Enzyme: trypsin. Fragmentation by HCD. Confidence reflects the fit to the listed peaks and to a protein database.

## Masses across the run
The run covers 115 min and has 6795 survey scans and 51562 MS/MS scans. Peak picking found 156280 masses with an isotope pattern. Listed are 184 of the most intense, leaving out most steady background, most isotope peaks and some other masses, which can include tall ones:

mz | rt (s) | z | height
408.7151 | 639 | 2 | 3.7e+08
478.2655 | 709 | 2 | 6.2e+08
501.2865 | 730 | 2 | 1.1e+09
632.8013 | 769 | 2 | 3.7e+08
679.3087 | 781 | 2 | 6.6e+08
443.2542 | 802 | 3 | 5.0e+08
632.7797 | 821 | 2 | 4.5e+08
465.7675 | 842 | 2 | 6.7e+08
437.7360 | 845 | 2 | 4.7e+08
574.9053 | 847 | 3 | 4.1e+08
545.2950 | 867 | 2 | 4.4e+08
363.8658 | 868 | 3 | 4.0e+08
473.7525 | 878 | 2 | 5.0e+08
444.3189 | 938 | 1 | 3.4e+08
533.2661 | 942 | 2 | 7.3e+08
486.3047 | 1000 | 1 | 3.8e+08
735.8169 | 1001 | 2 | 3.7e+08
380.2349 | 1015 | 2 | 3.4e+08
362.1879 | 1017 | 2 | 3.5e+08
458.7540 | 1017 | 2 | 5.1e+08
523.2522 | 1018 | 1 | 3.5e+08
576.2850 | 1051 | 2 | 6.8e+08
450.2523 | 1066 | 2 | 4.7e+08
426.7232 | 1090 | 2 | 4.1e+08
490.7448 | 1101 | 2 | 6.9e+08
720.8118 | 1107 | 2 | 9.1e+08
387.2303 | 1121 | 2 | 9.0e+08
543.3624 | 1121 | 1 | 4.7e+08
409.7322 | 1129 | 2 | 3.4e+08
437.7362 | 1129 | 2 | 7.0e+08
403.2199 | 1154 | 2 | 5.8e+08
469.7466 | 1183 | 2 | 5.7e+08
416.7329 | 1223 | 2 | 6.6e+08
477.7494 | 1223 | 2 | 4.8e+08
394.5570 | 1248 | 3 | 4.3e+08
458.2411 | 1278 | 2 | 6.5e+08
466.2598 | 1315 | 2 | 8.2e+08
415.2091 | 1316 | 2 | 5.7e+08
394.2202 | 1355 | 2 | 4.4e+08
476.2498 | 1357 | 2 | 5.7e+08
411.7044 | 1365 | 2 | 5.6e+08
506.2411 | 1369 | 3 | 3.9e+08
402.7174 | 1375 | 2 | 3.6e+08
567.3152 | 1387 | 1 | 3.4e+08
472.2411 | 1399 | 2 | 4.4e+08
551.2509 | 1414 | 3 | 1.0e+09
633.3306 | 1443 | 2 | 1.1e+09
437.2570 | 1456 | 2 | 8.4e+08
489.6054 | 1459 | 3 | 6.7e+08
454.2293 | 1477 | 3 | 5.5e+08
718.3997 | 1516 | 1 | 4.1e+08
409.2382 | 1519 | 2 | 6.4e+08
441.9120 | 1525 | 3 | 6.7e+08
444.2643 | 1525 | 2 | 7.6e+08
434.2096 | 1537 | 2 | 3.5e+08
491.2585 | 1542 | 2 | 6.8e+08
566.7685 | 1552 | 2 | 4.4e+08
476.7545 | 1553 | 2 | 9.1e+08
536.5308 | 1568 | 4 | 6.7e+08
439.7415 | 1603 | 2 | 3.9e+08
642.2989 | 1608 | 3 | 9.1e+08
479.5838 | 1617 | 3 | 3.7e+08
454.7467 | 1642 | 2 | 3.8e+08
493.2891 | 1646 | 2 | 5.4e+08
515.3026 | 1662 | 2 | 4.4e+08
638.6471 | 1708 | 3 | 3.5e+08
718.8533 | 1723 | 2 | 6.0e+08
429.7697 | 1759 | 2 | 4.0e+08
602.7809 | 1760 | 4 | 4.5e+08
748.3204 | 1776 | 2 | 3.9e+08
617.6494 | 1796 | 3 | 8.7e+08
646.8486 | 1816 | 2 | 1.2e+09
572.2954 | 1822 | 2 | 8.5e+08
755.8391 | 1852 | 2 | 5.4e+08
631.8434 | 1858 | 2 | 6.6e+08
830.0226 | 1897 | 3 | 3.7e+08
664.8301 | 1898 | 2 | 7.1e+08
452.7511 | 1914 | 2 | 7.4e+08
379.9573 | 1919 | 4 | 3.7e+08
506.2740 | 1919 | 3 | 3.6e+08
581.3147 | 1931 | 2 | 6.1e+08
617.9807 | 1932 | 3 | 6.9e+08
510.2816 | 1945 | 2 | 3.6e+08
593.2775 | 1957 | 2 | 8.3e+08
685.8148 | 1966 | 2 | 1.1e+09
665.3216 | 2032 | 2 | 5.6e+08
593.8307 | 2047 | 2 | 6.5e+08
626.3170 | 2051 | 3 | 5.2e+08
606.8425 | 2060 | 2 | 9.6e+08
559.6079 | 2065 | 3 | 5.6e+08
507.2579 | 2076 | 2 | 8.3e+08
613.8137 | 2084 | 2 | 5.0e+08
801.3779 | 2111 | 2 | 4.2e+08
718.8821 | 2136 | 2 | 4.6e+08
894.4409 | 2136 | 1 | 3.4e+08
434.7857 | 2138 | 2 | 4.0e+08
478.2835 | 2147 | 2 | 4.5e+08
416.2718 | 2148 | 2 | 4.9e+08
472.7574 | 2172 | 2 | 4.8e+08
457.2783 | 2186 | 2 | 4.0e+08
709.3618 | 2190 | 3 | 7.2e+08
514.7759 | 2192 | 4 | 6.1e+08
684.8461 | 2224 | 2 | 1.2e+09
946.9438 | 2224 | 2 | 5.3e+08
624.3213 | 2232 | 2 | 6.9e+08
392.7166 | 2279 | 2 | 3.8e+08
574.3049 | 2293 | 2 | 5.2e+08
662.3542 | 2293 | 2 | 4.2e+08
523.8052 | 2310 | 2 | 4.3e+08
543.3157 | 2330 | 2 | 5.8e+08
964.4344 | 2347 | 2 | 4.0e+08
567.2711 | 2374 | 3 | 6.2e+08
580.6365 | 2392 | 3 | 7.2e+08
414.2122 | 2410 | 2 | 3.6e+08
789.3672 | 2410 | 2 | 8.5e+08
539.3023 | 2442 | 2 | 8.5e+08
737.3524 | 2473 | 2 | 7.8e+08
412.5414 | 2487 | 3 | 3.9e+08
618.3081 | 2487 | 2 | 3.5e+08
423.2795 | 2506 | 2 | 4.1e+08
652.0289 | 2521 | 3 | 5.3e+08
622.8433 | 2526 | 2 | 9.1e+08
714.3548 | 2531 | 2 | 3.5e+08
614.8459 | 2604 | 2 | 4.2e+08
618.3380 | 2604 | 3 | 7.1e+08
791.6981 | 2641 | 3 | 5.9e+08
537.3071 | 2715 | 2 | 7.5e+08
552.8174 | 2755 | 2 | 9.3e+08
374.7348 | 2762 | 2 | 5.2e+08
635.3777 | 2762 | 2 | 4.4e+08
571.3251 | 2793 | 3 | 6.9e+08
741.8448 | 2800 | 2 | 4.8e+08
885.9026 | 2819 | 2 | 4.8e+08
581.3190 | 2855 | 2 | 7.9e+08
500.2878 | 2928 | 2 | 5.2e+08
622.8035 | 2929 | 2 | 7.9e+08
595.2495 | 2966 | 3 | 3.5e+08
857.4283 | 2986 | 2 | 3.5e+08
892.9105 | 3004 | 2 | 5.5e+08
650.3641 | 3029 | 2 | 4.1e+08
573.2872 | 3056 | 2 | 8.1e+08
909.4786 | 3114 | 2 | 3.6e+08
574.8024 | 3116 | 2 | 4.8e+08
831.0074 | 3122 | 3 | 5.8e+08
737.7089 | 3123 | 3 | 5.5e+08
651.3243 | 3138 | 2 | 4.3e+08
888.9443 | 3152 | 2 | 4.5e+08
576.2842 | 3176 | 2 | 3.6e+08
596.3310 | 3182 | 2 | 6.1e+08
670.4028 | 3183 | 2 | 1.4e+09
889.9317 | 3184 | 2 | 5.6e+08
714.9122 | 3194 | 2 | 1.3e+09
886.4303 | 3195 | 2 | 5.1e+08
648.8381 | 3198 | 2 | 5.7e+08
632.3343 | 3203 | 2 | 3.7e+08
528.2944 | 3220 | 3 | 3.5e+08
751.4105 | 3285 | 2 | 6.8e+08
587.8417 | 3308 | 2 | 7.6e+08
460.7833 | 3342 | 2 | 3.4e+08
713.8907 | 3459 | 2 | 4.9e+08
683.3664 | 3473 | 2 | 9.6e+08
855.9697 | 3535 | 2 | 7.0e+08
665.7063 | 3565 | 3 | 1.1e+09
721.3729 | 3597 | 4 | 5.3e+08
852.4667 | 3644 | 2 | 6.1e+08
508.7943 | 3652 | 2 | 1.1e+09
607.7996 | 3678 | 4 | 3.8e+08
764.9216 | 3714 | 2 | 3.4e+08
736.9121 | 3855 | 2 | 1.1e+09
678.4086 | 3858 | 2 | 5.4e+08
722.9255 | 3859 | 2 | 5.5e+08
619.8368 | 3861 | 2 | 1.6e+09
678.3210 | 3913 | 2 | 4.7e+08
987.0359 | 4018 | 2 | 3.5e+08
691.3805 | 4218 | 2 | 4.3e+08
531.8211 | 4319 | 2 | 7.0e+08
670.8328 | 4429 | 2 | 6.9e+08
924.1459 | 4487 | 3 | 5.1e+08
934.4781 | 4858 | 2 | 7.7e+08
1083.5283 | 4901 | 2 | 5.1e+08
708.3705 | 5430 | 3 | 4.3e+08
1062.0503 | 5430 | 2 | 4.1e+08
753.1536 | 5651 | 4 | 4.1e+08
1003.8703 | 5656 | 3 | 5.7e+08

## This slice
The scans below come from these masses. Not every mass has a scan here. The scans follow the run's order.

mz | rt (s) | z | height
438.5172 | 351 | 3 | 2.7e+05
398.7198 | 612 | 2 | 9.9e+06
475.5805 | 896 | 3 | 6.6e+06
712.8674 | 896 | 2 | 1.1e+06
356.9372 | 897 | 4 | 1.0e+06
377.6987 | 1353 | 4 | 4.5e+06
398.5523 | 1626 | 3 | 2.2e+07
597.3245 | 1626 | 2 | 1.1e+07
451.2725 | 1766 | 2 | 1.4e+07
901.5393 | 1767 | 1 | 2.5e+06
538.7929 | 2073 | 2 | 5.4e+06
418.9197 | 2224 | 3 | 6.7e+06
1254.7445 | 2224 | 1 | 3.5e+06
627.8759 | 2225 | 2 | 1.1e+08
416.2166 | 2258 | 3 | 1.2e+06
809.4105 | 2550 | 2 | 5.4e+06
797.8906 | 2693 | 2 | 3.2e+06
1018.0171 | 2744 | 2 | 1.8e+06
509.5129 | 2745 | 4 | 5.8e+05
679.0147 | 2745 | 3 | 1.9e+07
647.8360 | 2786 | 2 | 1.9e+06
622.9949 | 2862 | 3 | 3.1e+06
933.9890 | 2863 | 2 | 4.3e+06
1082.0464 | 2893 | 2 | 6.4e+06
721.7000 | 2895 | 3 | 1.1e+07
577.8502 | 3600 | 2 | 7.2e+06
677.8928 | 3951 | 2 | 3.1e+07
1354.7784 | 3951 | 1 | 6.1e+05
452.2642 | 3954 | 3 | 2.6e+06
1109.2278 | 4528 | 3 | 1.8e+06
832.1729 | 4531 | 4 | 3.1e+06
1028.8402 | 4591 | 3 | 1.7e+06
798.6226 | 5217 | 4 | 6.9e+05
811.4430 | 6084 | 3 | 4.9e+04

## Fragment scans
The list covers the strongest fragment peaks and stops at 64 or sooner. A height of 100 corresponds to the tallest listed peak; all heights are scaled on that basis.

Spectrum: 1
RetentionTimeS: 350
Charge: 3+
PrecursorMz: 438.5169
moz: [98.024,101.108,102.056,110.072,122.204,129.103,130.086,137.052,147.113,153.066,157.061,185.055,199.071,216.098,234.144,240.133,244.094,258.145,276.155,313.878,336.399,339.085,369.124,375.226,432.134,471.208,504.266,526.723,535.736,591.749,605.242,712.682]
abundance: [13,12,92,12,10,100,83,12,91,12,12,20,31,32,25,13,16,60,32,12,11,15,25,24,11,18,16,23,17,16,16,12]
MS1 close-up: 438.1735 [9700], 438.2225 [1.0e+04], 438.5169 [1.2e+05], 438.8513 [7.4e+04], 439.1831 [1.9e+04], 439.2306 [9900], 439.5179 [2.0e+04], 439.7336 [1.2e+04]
Best hit: unknown

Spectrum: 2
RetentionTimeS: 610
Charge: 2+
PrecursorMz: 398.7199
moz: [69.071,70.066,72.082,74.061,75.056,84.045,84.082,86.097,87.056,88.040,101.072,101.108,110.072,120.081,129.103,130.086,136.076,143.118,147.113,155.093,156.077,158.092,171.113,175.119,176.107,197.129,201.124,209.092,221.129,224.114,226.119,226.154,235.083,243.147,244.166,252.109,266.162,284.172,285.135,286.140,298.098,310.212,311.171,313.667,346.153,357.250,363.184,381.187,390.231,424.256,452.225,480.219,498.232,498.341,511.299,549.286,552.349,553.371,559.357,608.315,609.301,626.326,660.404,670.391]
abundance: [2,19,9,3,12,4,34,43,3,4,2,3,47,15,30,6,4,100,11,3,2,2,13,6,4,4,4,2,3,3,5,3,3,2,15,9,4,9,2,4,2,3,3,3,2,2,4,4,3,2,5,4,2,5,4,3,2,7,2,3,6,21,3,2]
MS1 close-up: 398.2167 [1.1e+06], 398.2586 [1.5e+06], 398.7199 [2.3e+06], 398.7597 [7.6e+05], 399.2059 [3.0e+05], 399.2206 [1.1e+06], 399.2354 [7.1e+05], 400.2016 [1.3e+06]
Best hit: GIDINHK
Estimated confidence: 0.35
Not ruled out: none in contention
Fragment ions:
* 147.113 = y1
* 284.172 = y2
* 511.299 = y4
* 626.326 = y5
* 313.667 = y5²⁺
* 171.113 = b2
* 286.140 = b3
* 129.103 = y1-H2O
* 130.086 = y1-NH3
* 266.162 = y2-H2O
* 381.187 = y3-NH3
* 608.315 = y5-H2O
* 609.301 = y5-NH3
* 143.118 = a2
* 224.114 = int NH-CO
* 252.109 = int NH
* 480.219 = int DINH
* 84.082 = Imm-K-NH3
* 86.097 = Imm-L/I
* 87.056 = Imm-N
* 88.040 = Imm-D
* 101.108 = Imm-K
* 110.072 = Imm-H

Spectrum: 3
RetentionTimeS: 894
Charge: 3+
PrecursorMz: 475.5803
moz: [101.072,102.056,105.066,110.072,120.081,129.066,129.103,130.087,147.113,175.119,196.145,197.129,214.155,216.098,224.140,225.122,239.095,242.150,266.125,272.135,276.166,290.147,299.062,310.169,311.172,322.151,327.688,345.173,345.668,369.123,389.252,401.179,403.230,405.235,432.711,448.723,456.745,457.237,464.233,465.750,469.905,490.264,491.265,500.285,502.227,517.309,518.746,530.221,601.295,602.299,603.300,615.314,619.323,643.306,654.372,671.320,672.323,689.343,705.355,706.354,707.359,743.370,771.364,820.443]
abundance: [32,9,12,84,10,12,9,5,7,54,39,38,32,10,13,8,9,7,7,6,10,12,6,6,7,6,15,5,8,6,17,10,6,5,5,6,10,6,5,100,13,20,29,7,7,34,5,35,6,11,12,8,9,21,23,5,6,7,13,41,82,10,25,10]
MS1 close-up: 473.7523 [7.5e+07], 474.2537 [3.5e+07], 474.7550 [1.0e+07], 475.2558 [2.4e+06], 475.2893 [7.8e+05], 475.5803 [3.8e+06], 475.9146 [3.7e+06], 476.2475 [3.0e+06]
Best hit: RDEELQHQLTR
Estimated confidence: 0.99
Not ruled out: none in contention
Fragment ions:
* 175.119 = y1
* 276.166 = y2
* 389.252 = y3
* 517.309 = y4
* 654.372 = y5
* 327.688 = y5²⁺
* 272.135 = b2
* 401.179 = b3
* 530.221 = b4
* 643.306 = b5
* 771.364 = b6
* 518.746 = b8²⁺
* 500.285 = y4-NH3
* 502.227 = a4
* 615.314 = a5
* 743.370 = a6
* 469.905 = p-NH3³⁺
* 101.072 = Imm-Q
* 102.056 = Imm-E
* 110.072 = Imm-H

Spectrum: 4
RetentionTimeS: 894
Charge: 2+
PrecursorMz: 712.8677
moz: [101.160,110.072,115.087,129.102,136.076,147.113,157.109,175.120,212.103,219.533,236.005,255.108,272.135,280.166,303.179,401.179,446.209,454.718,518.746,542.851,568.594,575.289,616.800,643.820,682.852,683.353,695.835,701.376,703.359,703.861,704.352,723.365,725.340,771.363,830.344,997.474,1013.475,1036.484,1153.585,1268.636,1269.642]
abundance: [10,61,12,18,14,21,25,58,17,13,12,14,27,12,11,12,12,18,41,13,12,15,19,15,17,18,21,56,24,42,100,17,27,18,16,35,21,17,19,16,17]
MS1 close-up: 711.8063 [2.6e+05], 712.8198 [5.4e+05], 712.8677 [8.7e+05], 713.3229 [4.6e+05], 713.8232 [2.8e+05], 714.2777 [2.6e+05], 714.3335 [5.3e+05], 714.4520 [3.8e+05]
The same neutral mass as scan 3, in a different charge state and at about the same time. Shared peaks include scan 3's b2, b3, b6, b8²⁺ and y1.
Best hit: RDEELQHQLTR
Estimated confidence: 0.99
Not ruled out: none in contention
Fragment ions:
* 175.120 = y1
* 1153.585 = y9
* 1268.636 = y10
* 272.135 = b2
* 401.179 = b3
* 771.363 = b6
* 454.718 = b7²⁺
* 1036.484 = b8
* 518.746 = b8²⁺
* 575.289 = b9²⁺
* 157.109 = y1-H2O
* 255.108 = b2-NH3
* 446.209 = b7-NH3²⁺
* 616.800 = b10-H2O²⁺
* 703.861 = p-H2O²⁺
* 704.352 = p-NH3²⁺
* 110.072 = Imm-H
* 1269.642 = y10 13C

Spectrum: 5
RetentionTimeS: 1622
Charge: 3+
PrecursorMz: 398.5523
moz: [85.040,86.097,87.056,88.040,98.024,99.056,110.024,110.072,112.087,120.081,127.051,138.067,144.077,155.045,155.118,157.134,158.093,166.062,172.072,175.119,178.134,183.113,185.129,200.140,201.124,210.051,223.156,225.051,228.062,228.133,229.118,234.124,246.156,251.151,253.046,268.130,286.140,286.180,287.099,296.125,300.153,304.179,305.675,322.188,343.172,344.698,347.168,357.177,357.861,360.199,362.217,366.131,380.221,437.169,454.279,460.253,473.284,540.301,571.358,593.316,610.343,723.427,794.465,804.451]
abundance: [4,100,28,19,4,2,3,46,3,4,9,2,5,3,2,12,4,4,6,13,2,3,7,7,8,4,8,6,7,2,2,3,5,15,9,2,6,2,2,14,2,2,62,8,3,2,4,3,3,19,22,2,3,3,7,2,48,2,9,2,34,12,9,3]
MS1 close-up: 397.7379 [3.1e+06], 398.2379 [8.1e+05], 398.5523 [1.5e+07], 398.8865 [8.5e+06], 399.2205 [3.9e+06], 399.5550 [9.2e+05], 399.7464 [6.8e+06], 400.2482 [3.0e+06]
Best hit: NGDIALHLNAR
Estimated confidence: 0.99
Not ruled out: none in contention
Fragment ions:
* 175.119 = y1
* 246.156 = y2
* 360.199 = y3
* 473.284 = y4
* 610.343 = y5
* 305.675 = y5²⁺
* 723.427 = y6
* 362.217 = y6²⁺
* 794.465 = y7
* 454.279 = y8²⁺
* 540.301 = y10²⁺
* 172.072 = b2
* 287.099 = b3
* 158.093 = y1-NH3
* 343.172 = y3-NH3
* 593.316 = y5-NH3
* 155.045 = b2-NH3
* 87.056 = a1
* 144.077 = a2
* 157.134 = int IA-CO
* 185.129 = int IA
* 200.140 = int LN-CO
* 201.124 = int DI-CO
* 223.156 = int LH-CO
* 228.133 = int LN
* 229.118 = int DI
* 251.151 = int LH
* 286.140 = int GDI
* 300.153 = int DIA
* 322.188 = int ALH
* 357.177 = int GDIA
* 86.097 = Imm-L/I
* 88.040 = Imm-D
* 110.072 = Imm-H
* 112.087 = Imm-R-NH3

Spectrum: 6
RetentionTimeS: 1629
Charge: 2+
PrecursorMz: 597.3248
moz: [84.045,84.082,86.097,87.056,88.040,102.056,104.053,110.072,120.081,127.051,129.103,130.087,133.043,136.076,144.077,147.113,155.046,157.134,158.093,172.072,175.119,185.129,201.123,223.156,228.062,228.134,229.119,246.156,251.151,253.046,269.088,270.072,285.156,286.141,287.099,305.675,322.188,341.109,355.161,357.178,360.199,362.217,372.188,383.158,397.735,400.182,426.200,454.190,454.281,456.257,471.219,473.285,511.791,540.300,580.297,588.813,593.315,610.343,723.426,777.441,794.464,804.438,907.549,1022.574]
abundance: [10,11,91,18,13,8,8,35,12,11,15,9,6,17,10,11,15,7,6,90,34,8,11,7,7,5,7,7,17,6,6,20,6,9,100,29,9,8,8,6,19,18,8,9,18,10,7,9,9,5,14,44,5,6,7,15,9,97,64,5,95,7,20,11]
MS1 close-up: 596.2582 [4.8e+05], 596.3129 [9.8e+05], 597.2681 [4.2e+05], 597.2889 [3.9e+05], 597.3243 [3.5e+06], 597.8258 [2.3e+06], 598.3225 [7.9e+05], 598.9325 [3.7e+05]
The same neutral mass as scan 5, in a different charge state and at about the same time. The peaks in common include that scan's y4, y5, y5²⁺, y6, y6²⁺, y7, y8²⁺ and y10²⁺.
Best hit: NGDIALHLNAR
Estimated confidence: 0.99
Not ruled out: none in contention
Fragment ions:
* 175.119 = y1
* 246.156 = y2
* 360.199 = y3
* 473.285 = y4
* 610.343 = y5
* 305.675 = y5²⁺
* 723.426 = y6
* 362.217 = y6²⁺
* 794.464 = y7
* 397.735 = y7²⁺
* 907.549 = y8
* 454.281 = y8²⁺
* 1022.574 = y9
* 511.791 = y9²⁺
* 540.300 = y10²⁺
* 172.072 = b2
* 287.099 = b3
* 400.182 = b4
* 471.219 = b5
* 158.093 = y1-NH3
* 456.257 = y4-NH3
* 593.315 = y5-NH3
* 777.441 = y7-NH3
* 155.046 = b2-NH3
* 269.088 = b3-H2O
* 270.072 = b3-NH3
* 383.158 = b4-NH3
* 454.190 = b5-NH3
* 87.056 = a1
* 144.077 = a2
* 372.188 = a4
* 588.813 = p-NH3²⁺
* 157.134 = int IA-CO
* 185.129 = int IA
* 201.123 = int DI-CO
* 223.156 = int LH-CO
* 228.134 = int LN
* 229.119 = int DI
* 251.151 = int LH
* 286.141 = int GDI
* 322.188 = int ALH
* 357.178 = int GDIA
* 86.097 = Imm-L/I
* 88.040 = Imm-D
* 110.072 = Imm-H

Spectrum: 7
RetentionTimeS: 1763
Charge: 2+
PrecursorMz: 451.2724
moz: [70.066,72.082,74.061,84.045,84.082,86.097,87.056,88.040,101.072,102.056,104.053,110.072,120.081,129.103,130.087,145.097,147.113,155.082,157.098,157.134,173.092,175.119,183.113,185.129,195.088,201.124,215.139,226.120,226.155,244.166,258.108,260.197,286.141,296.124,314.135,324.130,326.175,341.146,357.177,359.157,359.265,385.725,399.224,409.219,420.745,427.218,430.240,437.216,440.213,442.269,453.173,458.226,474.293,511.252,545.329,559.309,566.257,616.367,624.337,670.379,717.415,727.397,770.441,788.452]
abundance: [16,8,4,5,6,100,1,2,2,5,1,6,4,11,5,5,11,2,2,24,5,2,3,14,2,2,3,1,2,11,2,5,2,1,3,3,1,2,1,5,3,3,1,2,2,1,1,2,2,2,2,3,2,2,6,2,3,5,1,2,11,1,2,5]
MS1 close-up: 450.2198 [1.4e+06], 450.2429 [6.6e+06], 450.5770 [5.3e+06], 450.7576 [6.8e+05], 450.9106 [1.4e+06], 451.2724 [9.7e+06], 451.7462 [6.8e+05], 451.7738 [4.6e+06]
Best hit: LATAADVLK
Estimated confidence: 0.99
Not ruled out: none in contention
Fragment ions:
* 147.113 = y1
* 260.197 = y2
* 359.265 = y3
* 474.293 = y4
* 545.329 = y5
* 616.367 = y6
* 717.415 = y7
* 788.452 = y8
* 185.129 = b2
* 129.103 = y1-H2O
* 130.087 = y1-NH3
* 770.441 = y8-H2O
* 385.725 = y8-H2O²⁺
* 624.337 = b7-H2O
* 157.134 = a2
* 442.269 = p-H2O²⁺
* 145.097 = int AT-CO
* 155.082 = int AT-H2O
* 173.092 = int AT
* 258.108 = int AAD
* 286.141 = int ADV
* 357.177 = int AADV
* 359.157 = int TAAD
* 399.224 = int ADVL
* 72.082 = Imm-V
* 74.061 = Imm-T
* 84.082 = Imm-K-NH3
* 86.097 = Imm-L/I
* 88.040 = Imm-D

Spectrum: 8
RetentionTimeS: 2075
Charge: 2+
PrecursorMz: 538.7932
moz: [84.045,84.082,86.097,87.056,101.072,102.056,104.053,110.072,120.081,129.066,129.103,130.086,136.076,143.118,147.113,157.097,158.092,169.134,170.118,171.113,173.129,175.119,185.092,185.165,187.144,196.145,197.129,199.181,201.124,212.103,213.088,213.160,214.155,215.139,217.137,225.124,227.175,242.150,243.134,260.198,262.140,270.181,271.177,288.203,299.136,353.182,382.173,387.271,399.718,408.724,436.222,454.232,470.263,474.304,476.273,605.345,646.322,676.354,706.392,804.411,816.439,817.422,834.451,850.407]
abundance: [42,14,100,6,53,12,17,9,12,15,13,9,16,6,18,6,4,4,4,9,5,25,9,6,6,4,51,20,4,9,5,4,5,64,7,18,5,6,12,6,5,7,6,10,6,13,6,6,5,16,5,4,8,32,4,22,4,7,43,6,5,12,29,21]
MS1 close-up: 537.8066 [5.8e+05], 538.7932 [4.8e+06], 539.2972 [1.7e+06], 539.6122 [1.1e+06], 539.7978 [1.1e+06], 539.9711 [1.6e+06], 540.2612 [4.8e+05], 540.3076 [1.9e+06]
Best hit: EIQTMSVLR
Estimated confidence: 0.99
Not ruled out: none in contention
Fragment ions:
* 175.119 = y1
* 288.203 = y2
* 387.271 = y3
* 474.304 = y4
* 605.345 = y5
* 706.392 = y6
* 834.451 = y7
* 243.134 = b2
* 158.092 = y1-NH3
* 271.177 = y2-NH3
* 816.439 = y7-H2O
* 817.422 = y7-NH3
* 408.724 = y7-H2O²⁺
* 225.124 = b2-H2O
* 353.182 = b3-H2O
* 454.232 = b4-H2O
* 102.056 = a1
* 215.139 = a2
* 185.165 = int VL-CO
* 213.160 = int VL
* 214.155 = int IQ-CO
* 242.150 = int IQ
* 84.045 = Imm-E-H2O
* 86.097 = Imm-L/I
* 101.072 = Imm-Q
* 104.053 = Imm-M

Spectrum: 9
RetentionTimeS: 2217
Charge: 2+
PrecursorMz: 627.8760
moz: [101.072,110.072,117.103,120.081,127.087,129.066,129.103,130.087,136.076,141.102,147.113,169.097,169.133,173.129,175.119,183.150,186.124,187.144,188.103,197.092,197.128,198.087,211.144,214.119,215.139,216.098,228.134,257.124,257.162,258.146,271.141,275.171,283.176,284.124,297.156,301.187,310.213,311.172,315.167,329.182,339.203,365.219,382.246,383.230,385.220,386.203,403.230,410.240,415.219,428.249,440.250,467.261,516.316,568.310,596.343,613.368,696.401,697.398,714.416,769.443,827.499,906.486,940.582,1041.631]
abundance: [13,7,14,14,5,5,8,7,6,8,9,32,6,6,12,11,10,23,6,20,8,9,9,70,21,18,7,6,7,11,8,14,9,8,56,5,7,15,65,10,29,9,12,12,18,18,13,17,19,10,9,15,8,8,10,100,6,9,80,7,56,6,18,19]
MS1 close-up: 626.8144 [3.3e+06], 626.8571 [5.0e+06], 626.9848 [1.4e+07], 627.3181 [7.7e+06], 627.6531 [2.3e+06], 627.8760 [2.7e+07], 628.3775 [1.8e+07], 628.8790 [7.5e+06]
Best hit: VNTLITPLQQK
Estimated confidence: 0.99
Not ruled out: none in contention
Fragment ions:
* 147.113 = y1
* 275.171 = y2
* 403.230 = y3
* 516.316 = y4
* 613.368 = y5
* 714.416 = y6
* 827.499 = y7
* 940.582 = y8
* 1041.631 = y9
* 214.119 = b2
* 315.167 = b3
* 428.249 = b4
* 129.103 = y1-H2O
* 130.087 = y1-NH3
* 257.162 = y2-H2O
* 258.146 = y2-NH3
* 385.220 = y3-H2O
* 386.203 = y3-NH3
* 596.343 = y5-NH3
* 696.401 = y6-H2O
* 197.092 = b2-NH3
* 297.156 = b3-H2O
* 410.240 = b4-H2O
* 186.124 = a2
* 183.150 = int PL-CO
* 187.144 = int TL-CO
* 188.103 = int NT-CO
* 197.128 = int TL-H2O
* 198.087 = int NT-H2O
* 211.144 = int PL
* 215.139 = int TL
* 216.098 = int NT
* 257.124 = int QQ
* 311.172 = int NTL-H2O
* 329.182 = int NTL
* 339.203 = int PLQ
* 440.250 = int TPLQ
* 467.261 = int PLQQ
* 101.072 = Imm-Q

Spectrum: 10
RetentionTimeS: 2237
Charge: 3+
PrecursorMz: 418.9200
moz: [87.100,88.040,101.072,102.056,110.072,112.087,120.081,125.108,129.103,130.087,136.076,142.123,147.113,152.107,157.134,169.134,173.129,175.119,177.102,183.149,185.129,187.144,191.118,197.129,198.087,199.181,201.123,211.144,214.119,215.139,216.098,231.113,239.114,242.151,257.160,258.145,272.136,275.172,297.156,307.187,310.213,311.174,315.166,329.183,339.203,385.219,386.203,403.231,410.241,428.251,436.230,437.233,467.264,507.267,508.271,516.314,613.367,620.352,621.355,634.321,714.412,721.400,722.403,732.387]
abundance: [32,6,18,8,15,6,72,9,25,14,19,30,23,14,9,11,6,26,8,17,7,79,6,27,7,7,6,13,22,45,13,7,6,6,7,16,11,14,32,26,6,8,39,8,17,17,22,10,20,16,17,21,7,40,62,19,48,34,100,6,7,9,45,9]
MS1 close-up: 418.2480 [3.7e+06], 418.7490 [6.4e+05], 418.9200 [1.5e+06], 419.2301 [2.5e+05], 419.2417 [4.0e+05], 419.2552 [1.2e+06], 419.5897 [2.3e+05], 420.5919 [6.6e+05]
Same neutral mass as scan 9, at another charge and at about the same time. The peaks in common include that scan's b3, b4, y1, y2, y3, y4, y5 and y6.
Best hit: VNTLITPLQQK
Estimated confidence: 0.99
Not ruled out: none in contention
Fragment ions:
* 147.113 = y1
* 275.172 = y2
* 403.231 = y3
* 516.314 = y4
* 613.367 = y5
* 307.187 = y5²⁺
* 714.412 = y6
* 214.119 = b2
* 315.166 = b3
* 428.251 = b4
* 129.103 = y1-H2O
* 130.087 = y1-NH3
* 257.160 = y2-H2O
* 258.145 = y2-NH3
* 385.219 = y3-H2O
* 386.203 = y3-NH3
* 297.156 = b3-H2O
* 410.241 = b4-H2O
* 722.403 = b7-NH3
* 311.174 = int NTL-H2O
* 329.183 = int NTL
* 339.203 = int PLQ
* 467.264 = int PLQQ
* 101.072 = Imm-Q

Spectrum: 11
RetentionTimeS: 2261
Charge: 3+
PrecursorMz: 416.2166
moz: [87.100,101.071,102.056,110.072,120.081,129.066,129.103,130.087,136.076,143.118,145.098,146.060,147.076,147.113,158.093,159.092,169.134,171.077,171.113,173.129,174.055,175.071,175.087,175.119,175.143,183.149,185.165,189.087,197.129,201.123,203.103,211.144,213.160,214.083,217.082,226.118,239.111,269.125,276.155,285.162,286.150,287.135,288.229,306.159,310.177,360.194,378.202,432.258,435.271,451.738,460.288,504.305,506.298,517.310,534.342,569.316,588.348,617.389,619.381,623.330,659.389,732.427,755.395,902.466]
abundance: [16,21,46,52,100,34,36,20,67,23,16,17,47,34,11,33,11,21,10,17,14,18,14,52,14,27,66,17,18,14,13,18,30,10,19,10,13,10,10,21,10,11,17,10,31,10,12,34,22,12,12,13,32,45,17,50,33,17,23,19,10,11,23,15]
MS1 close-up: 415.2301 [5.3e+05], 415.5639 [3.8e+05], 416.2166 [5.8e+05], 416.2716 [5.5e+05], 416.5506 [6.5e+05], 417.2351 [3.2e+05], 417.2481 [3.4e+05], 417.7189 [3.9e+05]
Best hit: SSGIFWHTVGR
Estimated confidence: 0.99
Not ruled out: none in contention
Fragment ions:
* 175.119 = y1
* 432.258 = y4
* 569.316 = y5
* 285.162 = y5²⁺
* 755.395 = y6
* 378.202 = y6²⁺
* 902.466 = y7
* 451.738 = y7²⁺
* 175.071 = b2
* 158.093 = y1-NH3
* 276.155 = y5-H2O²⁺
* 214.083 = b3-H2O
* 147.076 = a2
* 110.072 = Imm-H
* 120.081 = Imm-F
* 159.092 = Imm-W

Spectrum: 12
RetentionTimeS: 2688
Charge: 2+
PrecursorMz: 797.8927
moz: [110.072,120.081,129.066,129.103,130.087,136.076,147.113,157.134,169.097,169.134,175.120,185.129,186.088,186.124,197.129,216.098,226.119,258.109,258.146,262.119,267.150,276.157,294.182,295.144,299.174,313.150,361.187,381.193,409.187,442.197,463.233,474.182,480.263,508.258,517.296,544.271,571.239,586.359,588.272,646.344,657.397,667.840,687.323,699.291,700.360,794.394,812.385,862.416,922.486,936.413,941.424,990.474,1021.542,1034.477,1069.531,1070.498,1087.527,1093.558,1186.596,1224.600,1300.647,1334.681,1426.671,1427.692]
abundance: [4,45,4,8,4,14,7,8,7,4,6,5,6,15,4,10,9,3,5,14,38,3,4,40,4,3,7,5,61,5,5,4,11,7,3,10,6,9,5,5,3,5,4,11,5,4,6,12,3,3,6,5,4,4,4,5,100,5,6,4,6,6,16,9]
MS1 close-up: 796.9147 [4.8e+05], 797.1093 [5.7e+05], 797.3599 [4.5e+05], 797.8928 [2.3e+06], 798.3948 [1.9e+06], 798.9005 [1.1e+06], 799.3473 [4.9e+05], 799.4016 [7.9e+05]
Best hit: FFNVPQSEEQLEK
Estimated confidence: 0.99
Not ruled out: none in contention
Fragment ions:
* 147.113 = y1
* 276.157 = y2
* 517.296 = y4
* 646.344 = y5
* 862.416 = y7
* 990.474 = y8
* 1087.527 = y9
* 544.271 = y9²⁺
* 1186.596 = y10
* 1300.647 = y11
* 295.144 = b2
* 409.187 = b3
* 508.258 = b4
* 129.103 = y1-H2O
* 130.087 = y1-NH3
* 258.146 = y2-H2O
* 1070.498 = y9-NH3
* 267.150 = a2
* 381.193 = a3
* 480.263 = a4
* 169.134 = int VP-CO
* 197.129 = int VP
* 216.098 = int QS
* 226.119 = int PQ
* 258.109 = int EQ
* 262.119 = int FN
* 313.150 = int PQS
* 361.187 = int FNV
* 442.197 = int PQSE
* 474.182 = int QSEE
* 571.239 = int PQSEE
* 699.291 = int PQSEEQ
* 120.081 = Imm-F

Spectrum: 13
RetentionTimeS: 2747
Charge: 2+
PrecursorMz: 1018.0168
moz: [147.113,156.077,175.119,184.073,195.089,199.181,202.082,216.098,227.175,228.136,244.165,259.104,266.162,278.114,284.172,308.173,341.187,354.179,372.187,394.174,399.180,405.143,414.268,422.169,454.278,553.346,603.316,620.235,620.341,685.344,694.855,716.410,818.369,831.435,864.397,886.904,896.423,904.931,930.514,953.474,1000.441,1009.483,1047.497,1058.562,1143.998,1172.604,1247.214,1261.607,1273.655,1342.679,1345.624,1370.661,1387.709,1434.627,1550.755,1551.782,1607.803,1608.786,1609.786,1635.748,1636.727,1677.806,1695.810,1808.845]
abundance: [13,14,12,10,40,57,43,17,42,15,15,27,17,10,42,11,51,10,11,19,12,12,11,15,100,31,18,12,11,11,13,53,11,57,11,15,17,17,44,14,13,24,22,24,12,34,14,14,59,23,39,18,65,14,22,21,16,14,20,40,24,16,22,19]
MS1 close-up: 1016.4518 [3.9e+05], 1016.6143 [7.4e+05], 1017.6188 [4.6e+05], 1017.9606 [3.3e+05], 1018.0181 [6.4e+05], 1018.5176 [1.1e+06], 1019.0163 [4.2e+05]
Best hit: LLNSGYNTNQVDYVLGHK
Estimated confidence: 0.99
Not ruled out: none in contention
Fragment ions:
* 147.113 = y1
* 284.172 = y2
* 454.278 = y4
* 553.346 = y5
* 716.410 = y6
* 831.435 = y7
* 930.514 = y8
* 1058.562 = y9
* 1172.604 = y10
* 1273.655 = y11
* 1387.709 = y12
* 1550.755 = y13
* 1808.845 = y16
* 904.931 = y16²⁺
* 227.175 = b2
* 266.162 = y2-H2O
* 1370.661 = y12-NH3
* 685.344 = y12-H2O²⁺
* 896.423 = y16-NH3²⁺
* 1677.806 = b15-NH3
* 199.181 = a2
* 184.073 = int NS-H2O
* 195.089 = int GH
* 202.082 = int NS
* 216.098 = int NT
* 228.136 = int LN
* 259.104 = int NSG
* 278.114 = int YN
* 308.173 = int LGH
* 372.187 = int LNSG
* 422.169 = int NSGY

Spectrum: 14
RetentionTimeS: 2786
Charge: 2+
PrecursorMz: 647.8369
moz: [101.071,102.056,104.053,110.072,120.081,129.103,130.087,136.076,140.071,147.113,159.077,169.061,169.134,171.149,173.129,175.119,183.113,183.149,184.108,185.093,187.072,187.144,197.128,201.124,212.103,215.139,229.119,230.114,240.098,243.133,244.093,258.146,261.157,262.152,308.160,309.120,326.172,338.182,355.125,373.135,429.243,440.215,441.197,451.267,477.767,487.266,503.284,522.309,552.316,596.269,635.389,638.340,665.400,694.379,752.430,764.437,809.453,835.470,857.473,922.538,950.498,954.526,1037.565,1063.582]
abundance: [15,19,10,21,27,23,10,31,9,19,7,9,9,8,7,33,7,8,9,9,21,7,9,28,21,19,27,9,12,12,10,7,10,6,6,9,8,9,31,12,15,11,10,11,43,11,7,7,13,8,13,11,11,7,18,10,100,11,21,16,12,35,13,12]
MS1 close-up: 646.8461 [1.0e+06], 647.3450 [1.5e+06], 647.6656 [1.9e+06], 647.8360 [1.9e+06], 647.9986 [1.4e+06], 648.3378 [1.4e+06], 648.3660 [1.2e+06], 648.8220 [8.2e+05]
Best hit: EGADIGSITYLR
Estimated confidence: 0.99
Not ruled out: none in contention
Fragment ions:
* 175.119 = y1
* 451.267 = y3
* 552.316 = y4
* 665.400 = y5
* 752.430 = y6
* 809.453 = y7
* 922.538 = y8
* 1037.565 = y9
* 187.072 = b2
* 373.135 = b4
* 169.061 = b2-H2O
* 240.098 = b3-H2O
* 355.125 = b4-H2O
* 102.056 = a1
* 159.077 = a2
* 230.114 = a3
* 244.093 = int GAD
* 258.146 = int IGS
* 136.076 = Imm-Y
Apparently also in the isolation window: QTLDAEIAIYR (2+), giving y2 338.182, y5 635.389, y6 764.437, y7 835.470, y8 950.498, y9 1063.582

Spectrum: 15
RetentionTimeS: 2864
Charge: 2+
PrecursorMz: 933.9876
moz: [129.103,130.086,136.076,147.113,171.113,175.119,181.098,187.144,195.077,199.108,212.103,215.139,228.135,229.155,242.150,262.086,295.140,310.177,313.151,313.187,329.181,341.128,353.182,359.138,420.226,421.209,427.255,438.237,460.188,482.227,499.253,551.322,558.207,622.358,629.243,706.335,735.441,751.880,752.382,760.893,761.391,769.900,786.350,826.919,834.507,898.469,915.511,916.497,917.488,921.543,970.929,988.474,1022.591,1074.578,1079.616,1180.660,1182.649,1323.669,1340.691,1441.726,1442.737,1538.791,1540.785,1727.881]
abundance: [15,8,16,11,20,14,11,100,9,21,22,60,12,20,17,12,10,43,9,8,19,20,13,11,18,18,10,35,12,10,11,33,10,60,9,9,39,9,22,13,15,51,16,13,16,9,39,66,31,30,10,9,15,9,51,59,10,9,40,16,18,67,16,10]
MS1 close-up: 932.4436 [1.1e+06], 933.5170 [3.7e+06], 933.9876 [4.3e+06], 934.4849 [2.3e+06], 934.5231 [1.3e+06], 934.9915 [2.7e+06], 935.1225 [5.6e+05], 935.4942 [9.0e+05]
Best hit: TLNPTC[Carbamidomethyl]TGTSVIALQYK
Estimated confidence: 0.99
Not ruled out: none in contention
Fragment ions:
* 147.113 = y1
* 310.177 = y2
* 438.237 = y3
* 551.322 = y4
* 622.358 = y5
* 735.441 = y6
* 834.507 = y7
* 921.543 = y8
* 1022.591 = y9
* 1079.616 = y10
* 1180.660 = y11
* 1340.691 = y12
* 1441.726 = y13
* 1538.791 = y14
* 769.900 = y14²⁺
* 826.919 = y15²⁺
* 215.139 = b2
* 329.181 = b3
* 129.103 = y1-H2O
* 130.086 = y1-NH3
* 420.226 = y3-H2O
* 421.209 = y3-NH3
* 1323.669 = y12-NH3
* 760.893 = y14-H2O²⁺
* 761.391 = y14-NH3²⁺
* 187.144 = a2
* 171.113 = int PT-CO
* 181.098 = int PT-H2O
* 199.108 = int PT
* 212.103 = int NP
* 228.135 = int LN
* 242.150 = int LQ
* 262.086 = int TC[Carbamidomethyl]
* 295.140 = int NPT-H2O
* 313.151 = int NPT
* 313.187 = int ALQ
* 341.128 = int PTC[Carbamidomethyl]-H2O
* 359.138 = int PTC[Carbamidomethyl]
* 460.188 = int PTC[Carbamidomethyl]T
* 136.076 = Imm-Y
* 1442.737 = y13 13C

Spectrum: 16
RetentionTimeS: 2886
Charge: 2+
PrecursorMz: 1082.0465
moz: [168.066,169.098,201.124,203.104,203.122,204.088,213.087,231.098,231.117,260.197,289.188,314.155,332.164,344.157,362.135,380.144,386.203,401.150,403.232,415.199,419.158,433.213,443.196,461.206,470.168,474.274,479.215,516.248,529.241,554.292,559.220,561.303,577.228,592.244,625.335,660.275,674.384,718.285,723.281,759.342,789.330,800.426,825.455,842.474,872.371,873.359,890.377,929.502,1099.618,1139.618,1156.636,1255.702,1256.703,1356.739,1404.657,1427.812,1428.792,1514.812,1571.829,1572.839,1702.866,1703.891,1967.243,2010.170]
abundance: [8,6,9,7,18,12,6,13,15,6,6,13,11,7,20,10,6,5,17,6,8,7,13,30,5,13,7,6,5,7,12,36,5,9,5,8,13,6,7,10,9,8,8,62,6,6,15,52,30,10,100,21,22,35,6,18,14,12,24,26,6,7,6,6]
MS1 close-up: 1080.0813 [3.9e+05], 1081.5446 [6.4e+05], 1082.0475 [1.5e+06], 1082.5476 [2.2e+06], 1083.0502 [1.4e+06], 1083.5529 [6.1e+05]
Best hit: MVTEMGSATVGGISPALSANAAK
Estimated confidence: 0.99
Not ruled out: none in contention
Fragment ions:
* 289.188 = y3
* 403.232 = y4
* 474.274 = y5
* 561.303 = y6
* 674.384 = y7
* 842.474 = y9
* 929.502 = y10
* 1099.618 = y12
* 1156.636 = y13
* 1255.702 = y14
* 1356.739 = y15
* 1427.812 = y16
* 1514.812 = y17
* 1571.829 = y18
* 1702.866 = y19
* 231.117 = b2
* 332.164 = b3
* 461.206 = b4
* 592.244 = b5
* 201.124 = y2-NH3
* 386.203 = y4-NH3
* 825.455 = y9-NH3
* 1139.618 = y13-NH3
* 314.155 = b3-H2O
* 443.196 = b4-H2O
* 718.285 = b7-H2O
* 789.330 = b8-H2O
* 890.377 = b9-H2O
* 203.122 = a2
* 433.213 = a4
* 169.098 = int PA
* 203.104 = int TE-CO
* 213.087 = int TE-H2O
* 231.098 = int TE
* 344.157 = int SANA
* 419.158 = int TEMG
* 554.292 = int PALSAN
* 1256.703 = y14 13C
* 1572.839 = y18 13C

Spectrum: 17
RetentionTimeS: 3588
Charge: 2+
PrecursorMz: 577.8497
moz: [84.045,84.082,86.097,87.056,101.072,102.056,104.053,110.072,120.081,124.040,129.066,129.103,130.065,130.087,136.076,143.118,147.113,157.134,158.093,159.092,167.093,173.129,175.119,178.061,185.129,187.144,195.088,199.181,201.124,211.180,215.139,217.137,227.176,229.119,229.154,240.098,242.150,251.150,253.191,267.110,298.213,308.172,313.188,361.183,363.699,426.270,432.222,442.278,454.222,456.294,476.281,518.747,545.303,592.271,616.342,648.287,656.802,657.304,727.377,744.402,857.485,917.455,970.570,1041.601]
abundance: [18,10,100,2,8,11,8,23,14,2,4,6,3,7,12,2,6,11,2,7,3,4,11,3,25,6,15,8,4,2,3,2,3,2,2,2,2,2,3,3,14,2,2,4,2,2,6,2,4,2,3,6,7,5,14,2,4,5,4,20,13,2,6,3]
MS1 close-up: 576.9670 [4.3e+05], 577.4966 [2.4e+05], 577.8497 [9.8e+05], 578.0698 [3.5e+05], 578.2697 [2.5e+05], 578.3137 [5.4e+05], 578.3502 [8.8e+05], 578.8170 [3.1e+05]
Best hit: IALLQALAGER
Estimated confidence: 0.99
Not ruled out: none in contention
Fragment ions:
* 175.119 = y1
* 361.183 = y3
* 432.222 = y4
* 545.303 = y5
* 616.342 = y6
* 744.402 = y7
* 857.485 = y8
* 970.570 = y9
* 1041.601 = y10
* 185.129 = b2
* 298.213 = b3
* 158.093 = y1-NH3
* 727.377 = y7-NH3
* 363.699 = y7-H2O²⁺
* 157.134 = a2
* 129.066 = int AG
* 199.181 = int LL-CO
* 227.176 = int LL
* 242.150 = int LQ
* 313.188 = int LQA
* 426.270 = int ALLQ
* 84.045 = Imm-E-H2O
* 86.097 = Imm-L/I
* 101.072 = Imm-Q
* 102.056 = Imm-E

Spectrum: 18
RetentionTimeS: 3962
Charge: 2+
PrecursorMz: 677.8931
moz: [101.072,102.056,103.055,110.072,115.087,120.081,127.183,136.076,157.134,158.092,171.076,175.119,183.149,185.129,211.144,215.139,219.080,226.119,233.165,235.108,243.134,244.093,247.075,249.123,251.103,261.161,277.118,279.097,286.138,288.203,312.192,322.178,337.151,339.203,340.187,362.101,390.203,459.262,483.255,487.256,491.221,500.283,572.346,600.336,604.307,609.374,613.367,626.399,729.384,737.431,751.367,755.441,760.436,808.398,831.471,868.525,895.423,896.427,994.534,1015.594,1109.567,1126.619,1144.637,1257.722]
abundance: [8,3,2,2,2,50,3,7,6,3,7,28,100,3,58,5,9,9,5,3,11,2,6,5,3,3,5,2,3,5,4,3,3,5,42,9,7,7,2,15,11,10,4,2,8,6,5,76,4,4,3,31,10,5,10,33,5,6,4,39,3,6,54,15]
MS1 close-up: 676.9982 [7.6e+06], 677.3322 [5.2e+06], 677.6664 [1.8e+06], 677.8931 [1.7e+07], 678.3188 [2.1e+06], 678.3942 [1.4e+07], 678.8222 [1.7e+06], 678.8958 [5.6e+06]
Best hit: PLEFLEPQILR
Estimated confidence: 0.99
Not ruled out: none in contention
Fragment ions:
* 175.119 = y1
* 288.203 = y2
* 626.399 = y5
* 755.441 = y6
* 868.525 = y7
* 1015.594 = y8
* 1144.637 = y9
* 1257.722 = y10
* 211.144 = b2
* 340.187 = b3
* 487.256 = b4
* 600.336 = b5
* 729.384 = b6
* 158.092 = y1-NH3
* 609.374 = y5-NH3
* 737.431 = y6-H2O
* 1126.619 = y9-H2O
* 322.178 = b3-H2O
* 183.149 = a2
* 312.192 = a3
* 459.262 = a4
* 572.346 = a5
* 215.139 = int LE-CO
* 226.119 = int PQ
* 233.165 = int FL-CO
* 243.134 = int LE
* 249.123 = int EF-CO
* 261.161 = int FL
* 277.118 = int EF
* 339.203 = int PQI
* 390.203 = int LEF
* 101.072 = Imm-Q
* 102.056 = Imm-E
* 120.081 = Imm-F

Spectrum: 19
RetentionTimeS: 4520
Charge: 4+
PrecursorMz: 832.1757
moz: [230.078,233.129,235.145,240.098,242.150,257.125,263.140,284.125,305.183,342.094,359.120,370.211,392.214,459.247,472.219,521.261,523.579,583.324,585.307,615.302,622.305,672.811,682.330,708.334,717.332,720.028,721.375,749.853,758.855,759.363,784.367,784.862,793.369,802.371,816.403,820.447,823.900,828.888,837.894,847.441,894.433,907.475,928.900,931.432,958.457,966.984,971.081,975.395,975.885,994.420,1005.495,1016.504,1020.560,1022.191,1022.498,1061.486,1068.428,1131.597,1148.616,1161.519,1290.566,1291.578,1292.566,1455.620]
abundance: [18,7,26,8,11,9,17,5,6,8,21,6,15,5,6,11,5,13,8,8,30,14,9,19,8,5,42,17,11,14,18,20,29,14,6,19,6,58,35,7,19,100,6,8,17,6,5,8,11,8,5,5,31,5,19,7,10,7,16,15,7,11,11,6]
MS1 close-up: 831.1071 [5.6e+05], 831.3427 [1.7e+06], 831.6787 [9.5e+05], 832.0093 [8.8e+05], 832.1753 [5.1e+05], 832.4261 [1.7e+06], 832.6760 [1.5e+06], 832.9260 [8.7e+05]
Best hit: VYPPYNIYVSAHSDATSALQQISVVTESGTK
Estimated confidence: 0.90
Not ruled out: none in contention
Fragment ions:
* 305.183 = y3
* 392.214 = y4
* 521.261 = y5
* 622.305 = y6
* 721.375 = y7
* 820.447 = y8
* 907.475 = y9
* 1020.560 = y10
* 1148.616 = y11
* 263.140 = b2
* 847.441 = b7
* 1131.597 = y11-NH3
* 717.332 = b6-NH3
* 1016.504 = b19-H2O²⁺
* 235.145 = a2
* 370.211 = int LQQ
* 472.219 = int PPYN
* 585.307 = int PPYNI
Apparently also in the isolation window: DNEFMTADNYETEDVEEFHR (3+), giving b2 230.078, b3 359.120, y3 459.247, y6 816.403, y7 931.432, y9 1161.519, y10 1290.566

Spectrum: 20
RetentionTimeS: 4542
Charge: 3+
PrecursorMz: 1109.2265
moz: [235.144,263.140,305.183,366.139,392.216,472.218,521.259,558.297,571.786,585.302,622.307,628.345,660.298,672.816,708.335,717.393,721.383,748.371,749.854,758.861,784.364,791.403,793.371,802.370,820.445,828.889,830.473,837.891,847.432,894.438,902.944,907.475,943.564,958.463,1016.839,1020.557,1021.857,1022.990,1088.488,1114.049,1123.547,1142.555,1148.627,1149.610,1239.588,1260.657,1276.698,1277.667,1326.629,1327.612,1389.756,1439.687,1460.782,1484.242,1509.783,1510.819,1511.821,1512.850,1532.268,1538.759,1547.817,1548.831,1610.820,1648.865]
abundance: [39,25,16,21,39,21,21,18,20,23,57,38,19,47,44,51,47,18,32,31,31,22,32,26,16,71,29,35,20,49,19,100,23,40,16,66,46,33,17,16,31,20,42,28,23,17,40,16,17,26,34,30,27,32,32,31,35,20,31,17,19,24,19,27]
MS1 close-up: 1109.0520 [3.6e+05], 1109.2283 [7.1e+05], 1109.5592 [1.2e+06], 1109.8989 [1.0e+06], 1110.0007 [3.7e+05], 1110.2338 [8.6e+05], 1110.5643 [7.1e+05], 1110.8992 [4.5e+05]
The same neutral mass as scan 19, in a different charge state and at about the same time. Shared peaks include that scan's y4, y5, y6, y7, y8, y9, y10 and y11.
Best hit: VYPPYNIYVSAHSDATSALQQISVVTESGTK
Estimated confidence: 0.99
Not ruled out: none in contention
Fragment ions:
* 305.183 = y3
* 392.216 = y4
* 521.259 = y5
* 622.307 = y6
* 721.383 = y7
* 820.445 = y8
* 907.475 = y9
* 1020.557 = y10
* 1148.627 = y11
* 1276.698 = y12
* 1389.756 = y13
* 1460.782 = y14
* 1547.817 = y15
* 1648.865 = y16
* 1532.268 = y29²⁺
* 1021.857 = y29³⁺
* 263.140 = b2
* 847.432 = b7
* 235.144 = a2
* 472.218 = int PPYN
* 585.302 = int PPYNI
* 748.371 = int PPYNIY
* 1548.831 = y15 13C

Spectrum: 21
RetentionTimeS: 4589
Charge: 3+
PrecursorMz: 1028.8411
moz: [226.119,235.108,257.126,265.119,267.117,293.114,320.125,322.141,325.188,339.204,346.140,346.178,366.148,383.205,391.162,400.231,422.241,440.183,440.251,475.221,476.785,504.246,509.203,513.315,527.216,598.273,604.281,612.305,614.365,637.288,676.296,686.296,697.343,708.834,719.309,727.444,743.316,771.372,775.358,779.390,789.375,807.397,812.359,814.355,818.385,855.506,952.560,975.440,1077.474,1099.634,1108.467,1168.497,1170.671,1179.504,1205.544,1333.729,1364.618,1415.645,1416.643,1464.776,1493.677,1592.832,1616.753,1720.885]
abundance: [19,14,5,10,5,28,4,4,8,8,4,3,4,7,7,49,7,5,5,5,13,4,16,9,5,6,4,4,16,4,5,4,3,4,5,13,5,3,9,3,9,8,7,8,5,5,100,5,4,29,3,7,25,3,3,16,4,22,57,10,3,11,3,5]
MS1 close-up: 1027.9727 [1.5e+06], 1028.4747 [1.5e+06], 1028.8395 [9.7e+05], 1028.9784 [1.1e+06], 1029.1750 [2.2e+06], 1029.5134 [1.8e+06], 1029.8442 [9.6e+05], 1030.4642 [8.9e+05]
Best hit: AYSSIDGISC[Carbamidomethyl]NPVQGAMYAFPQITIPQR
Estimated confidence: 0.99
Not ruled out: none in contention
Fragment ions:
* 400.231 = y3
* 513.315 = y4
* 614.365 = y5
* 727.444 = y6
* 855.506 = y7
* 952.560 = y8
* 476.785 = y8²⁺
* 1099.634 = y9
* 1170.671 = y10
* 1333.729 = y11
* 1464.776 = y12
* 1592.832 = y14
* 1720.885 = y15
* 235.108 = b2
* 322.141 = b3
* 637.288 = b6
* 807.397 = b8
* 1168.497 = b11
* 1364.618 = b13
* 383.205 = y3-NH3
* 391.162 = b4-H2O
* 504.246 = b5-H2O
* 676.296 = b7-H2O
* 789.375 = b8-H2O
* 779.390 = a8
* 226.119 = int PQ
* 257.126 = int QGA
* 325.188 = int PVQ
* 339.204 = int PQI
* 366.148 = int AMY
* 440.251 = int PQIT
Apparently also in the isolation window: YEFSIPLEEEVDYMYK (2+), giving b2 293.114, b3 440.183, b4 527.216, y4 604.281, y5 719.309, y11 1415.645

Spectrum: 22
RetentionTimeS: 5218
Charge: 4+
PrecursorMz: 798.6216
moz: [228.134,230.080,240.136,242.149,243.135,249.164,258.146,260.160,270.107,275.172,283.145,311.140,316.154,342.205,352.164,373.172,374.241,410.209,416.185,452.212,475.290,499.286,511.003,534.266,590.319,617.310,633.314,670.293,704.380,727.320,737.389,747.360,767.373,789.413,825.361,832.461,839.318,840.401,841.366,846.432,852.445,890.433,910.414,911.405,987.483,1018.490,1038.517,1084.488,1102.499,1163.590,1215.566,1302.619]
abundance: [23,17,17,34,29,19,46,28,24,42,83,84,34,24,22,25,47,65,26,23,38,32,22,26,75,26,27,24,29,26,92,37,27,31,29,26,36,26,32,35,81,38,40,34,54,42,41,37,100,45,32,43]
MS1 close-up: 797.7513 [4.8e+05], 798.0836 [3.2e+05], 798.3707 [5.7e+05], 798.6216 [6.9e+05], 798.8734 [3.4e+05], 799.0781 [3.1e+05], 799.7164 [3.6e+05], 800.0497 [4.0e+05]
Best hit: FYVMNGENYELIDTAQSIDSYFDTVQK via the M+1 peak
Estimated confidence: 0.75
Not ruled out: FYVMN[Deamidated]GENYELIDTAQSIDSYFDTVQK (confidence 0.10)
Either deamidation, or the instrument picked a heavier isotope.
Fragment ions (top candidate):
* 275.172 = y2
* 374.241 = y3
* 475.290 = y4
* 590.319 = y5
* 737.389 = y6
* 987.483 = y8
* 1102.499 = y9
* 1302.619 = y11
* 311.140 = b2
* 410.209 = b3
* 841.366 = b7
* 258.146 = y2-NH3
* 1084.488 = y9-H2O
* 283.145 = a2
* 228.134 = int VQ
* 243.135 = int EL
* 342.205 = int LID

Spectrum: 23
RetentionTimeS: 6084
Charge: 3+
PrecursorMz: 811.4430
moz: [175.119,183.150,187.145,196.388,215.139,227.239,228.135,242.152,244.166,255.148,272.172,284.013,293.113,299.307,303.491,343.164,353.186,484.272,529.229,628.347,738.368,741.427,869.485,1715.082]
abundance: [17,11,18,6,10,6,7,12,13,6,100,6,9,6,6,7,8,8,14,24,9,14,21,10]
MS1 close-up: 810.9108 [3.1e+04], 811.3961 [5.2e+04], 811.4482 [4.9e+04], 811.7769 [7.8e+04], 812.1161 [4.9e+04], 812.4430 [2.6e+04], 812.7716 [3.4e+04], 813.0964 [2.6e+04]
Best hit: LAGGRIPEEGLLEVQ[Deamidated]VEVNGVPR
Estimated confidence: 0.40
Not ruled out: LAGGRIPEEGLLEVQVEVN[Deamidated]GVPR (confidence 0.10); LAGGRIPEEGLLEVQVEVNGVPR via the M+1 peak (confidence 0.10)
Either deamidation, or the instrument picked a heavier isotope.
Fragment ions (top candidate):
* 175.119 = y1
* 272.172 = y2
* 869.485 = y8
* 242.152 = b3
* 255.148 = y2-NH3
* 343.164 = int EVN

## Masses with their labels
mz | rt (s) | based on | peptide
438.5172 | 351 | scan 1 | no label
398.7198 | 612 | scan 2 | GIDINHK (only a guess)
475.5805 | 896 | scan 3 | RDEELQHQLTR
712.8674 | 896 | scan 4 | RDEELQHQLTR
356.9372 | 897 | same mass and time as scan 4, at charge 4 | RDEELQHQLTR
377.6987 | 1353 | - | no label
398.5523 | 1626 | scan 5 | NGDIALHLNAR
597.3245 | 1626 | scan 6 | NGDIALHLNAR
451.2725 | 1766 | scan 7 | LATAADVLK
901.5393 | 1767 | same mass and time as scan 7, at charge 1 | LATAADVLK
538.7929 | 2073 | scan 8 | EIQTMSVLR
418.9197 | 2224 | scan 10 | VNTLITPLQQK
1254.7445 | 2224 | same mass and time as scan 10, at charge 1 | VNTLITPLQQK
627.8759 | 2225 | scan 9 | VNTLITPLQQK
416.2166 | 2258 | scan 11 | SSGIFWHTVGR
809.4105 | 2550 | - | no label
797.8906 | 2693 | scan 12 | FFNVPQSEEQLEK
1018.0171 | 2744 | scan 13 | LLNSGYNTNQVDYVLGHK
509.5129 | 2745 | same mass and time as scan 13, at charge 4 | LLNSGYNTNQVDYVLGHK
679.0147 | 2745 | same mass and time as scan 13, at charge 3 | LLNSGYNTNQVDYVLGHK
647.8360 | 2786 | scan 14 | EGADIGSITYLR
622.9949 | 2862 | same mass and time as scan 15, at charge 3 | TLNPTC[Carbamidomethyl]TGTSVIALQYK
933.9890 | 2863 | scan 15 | TLNPTC[Carbamidomethyl]TGTSVIALQYK
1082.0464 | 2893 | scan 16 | MVTEMGSATVGGISPALSANAAK
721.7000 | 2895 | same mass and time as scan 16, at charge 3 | MVTEMGSATVGGISPALSANAAK
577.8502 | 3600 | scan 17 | IALLQALAGER
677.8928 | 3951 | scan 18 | PLEFLEPQILR
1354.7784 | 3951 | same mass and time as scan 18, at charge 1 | PLEFLEPQILR
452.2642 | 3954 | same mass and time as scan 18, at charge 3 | PLEFLEPQILR
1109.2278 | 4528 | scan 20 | VYPPYNIYVSAHSDATSALQQISVVTESGTK
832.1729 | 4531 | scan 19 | VYPPYNIYVSAHSDATSALQQISVVTESGTK
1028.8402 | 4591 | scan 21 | AYSSIDGISC[Carbamidomethyl]NPVQGAMYAFPQITIPQR
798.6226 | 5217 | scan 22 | FYVMNGENYELIDTAQSIDSYFDTVQK via the M+1 peak (uncertain)
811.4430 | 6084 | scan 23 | LAGGRIPEEGLLEVQ[Deamidated]VEVNGVPR (only a guess)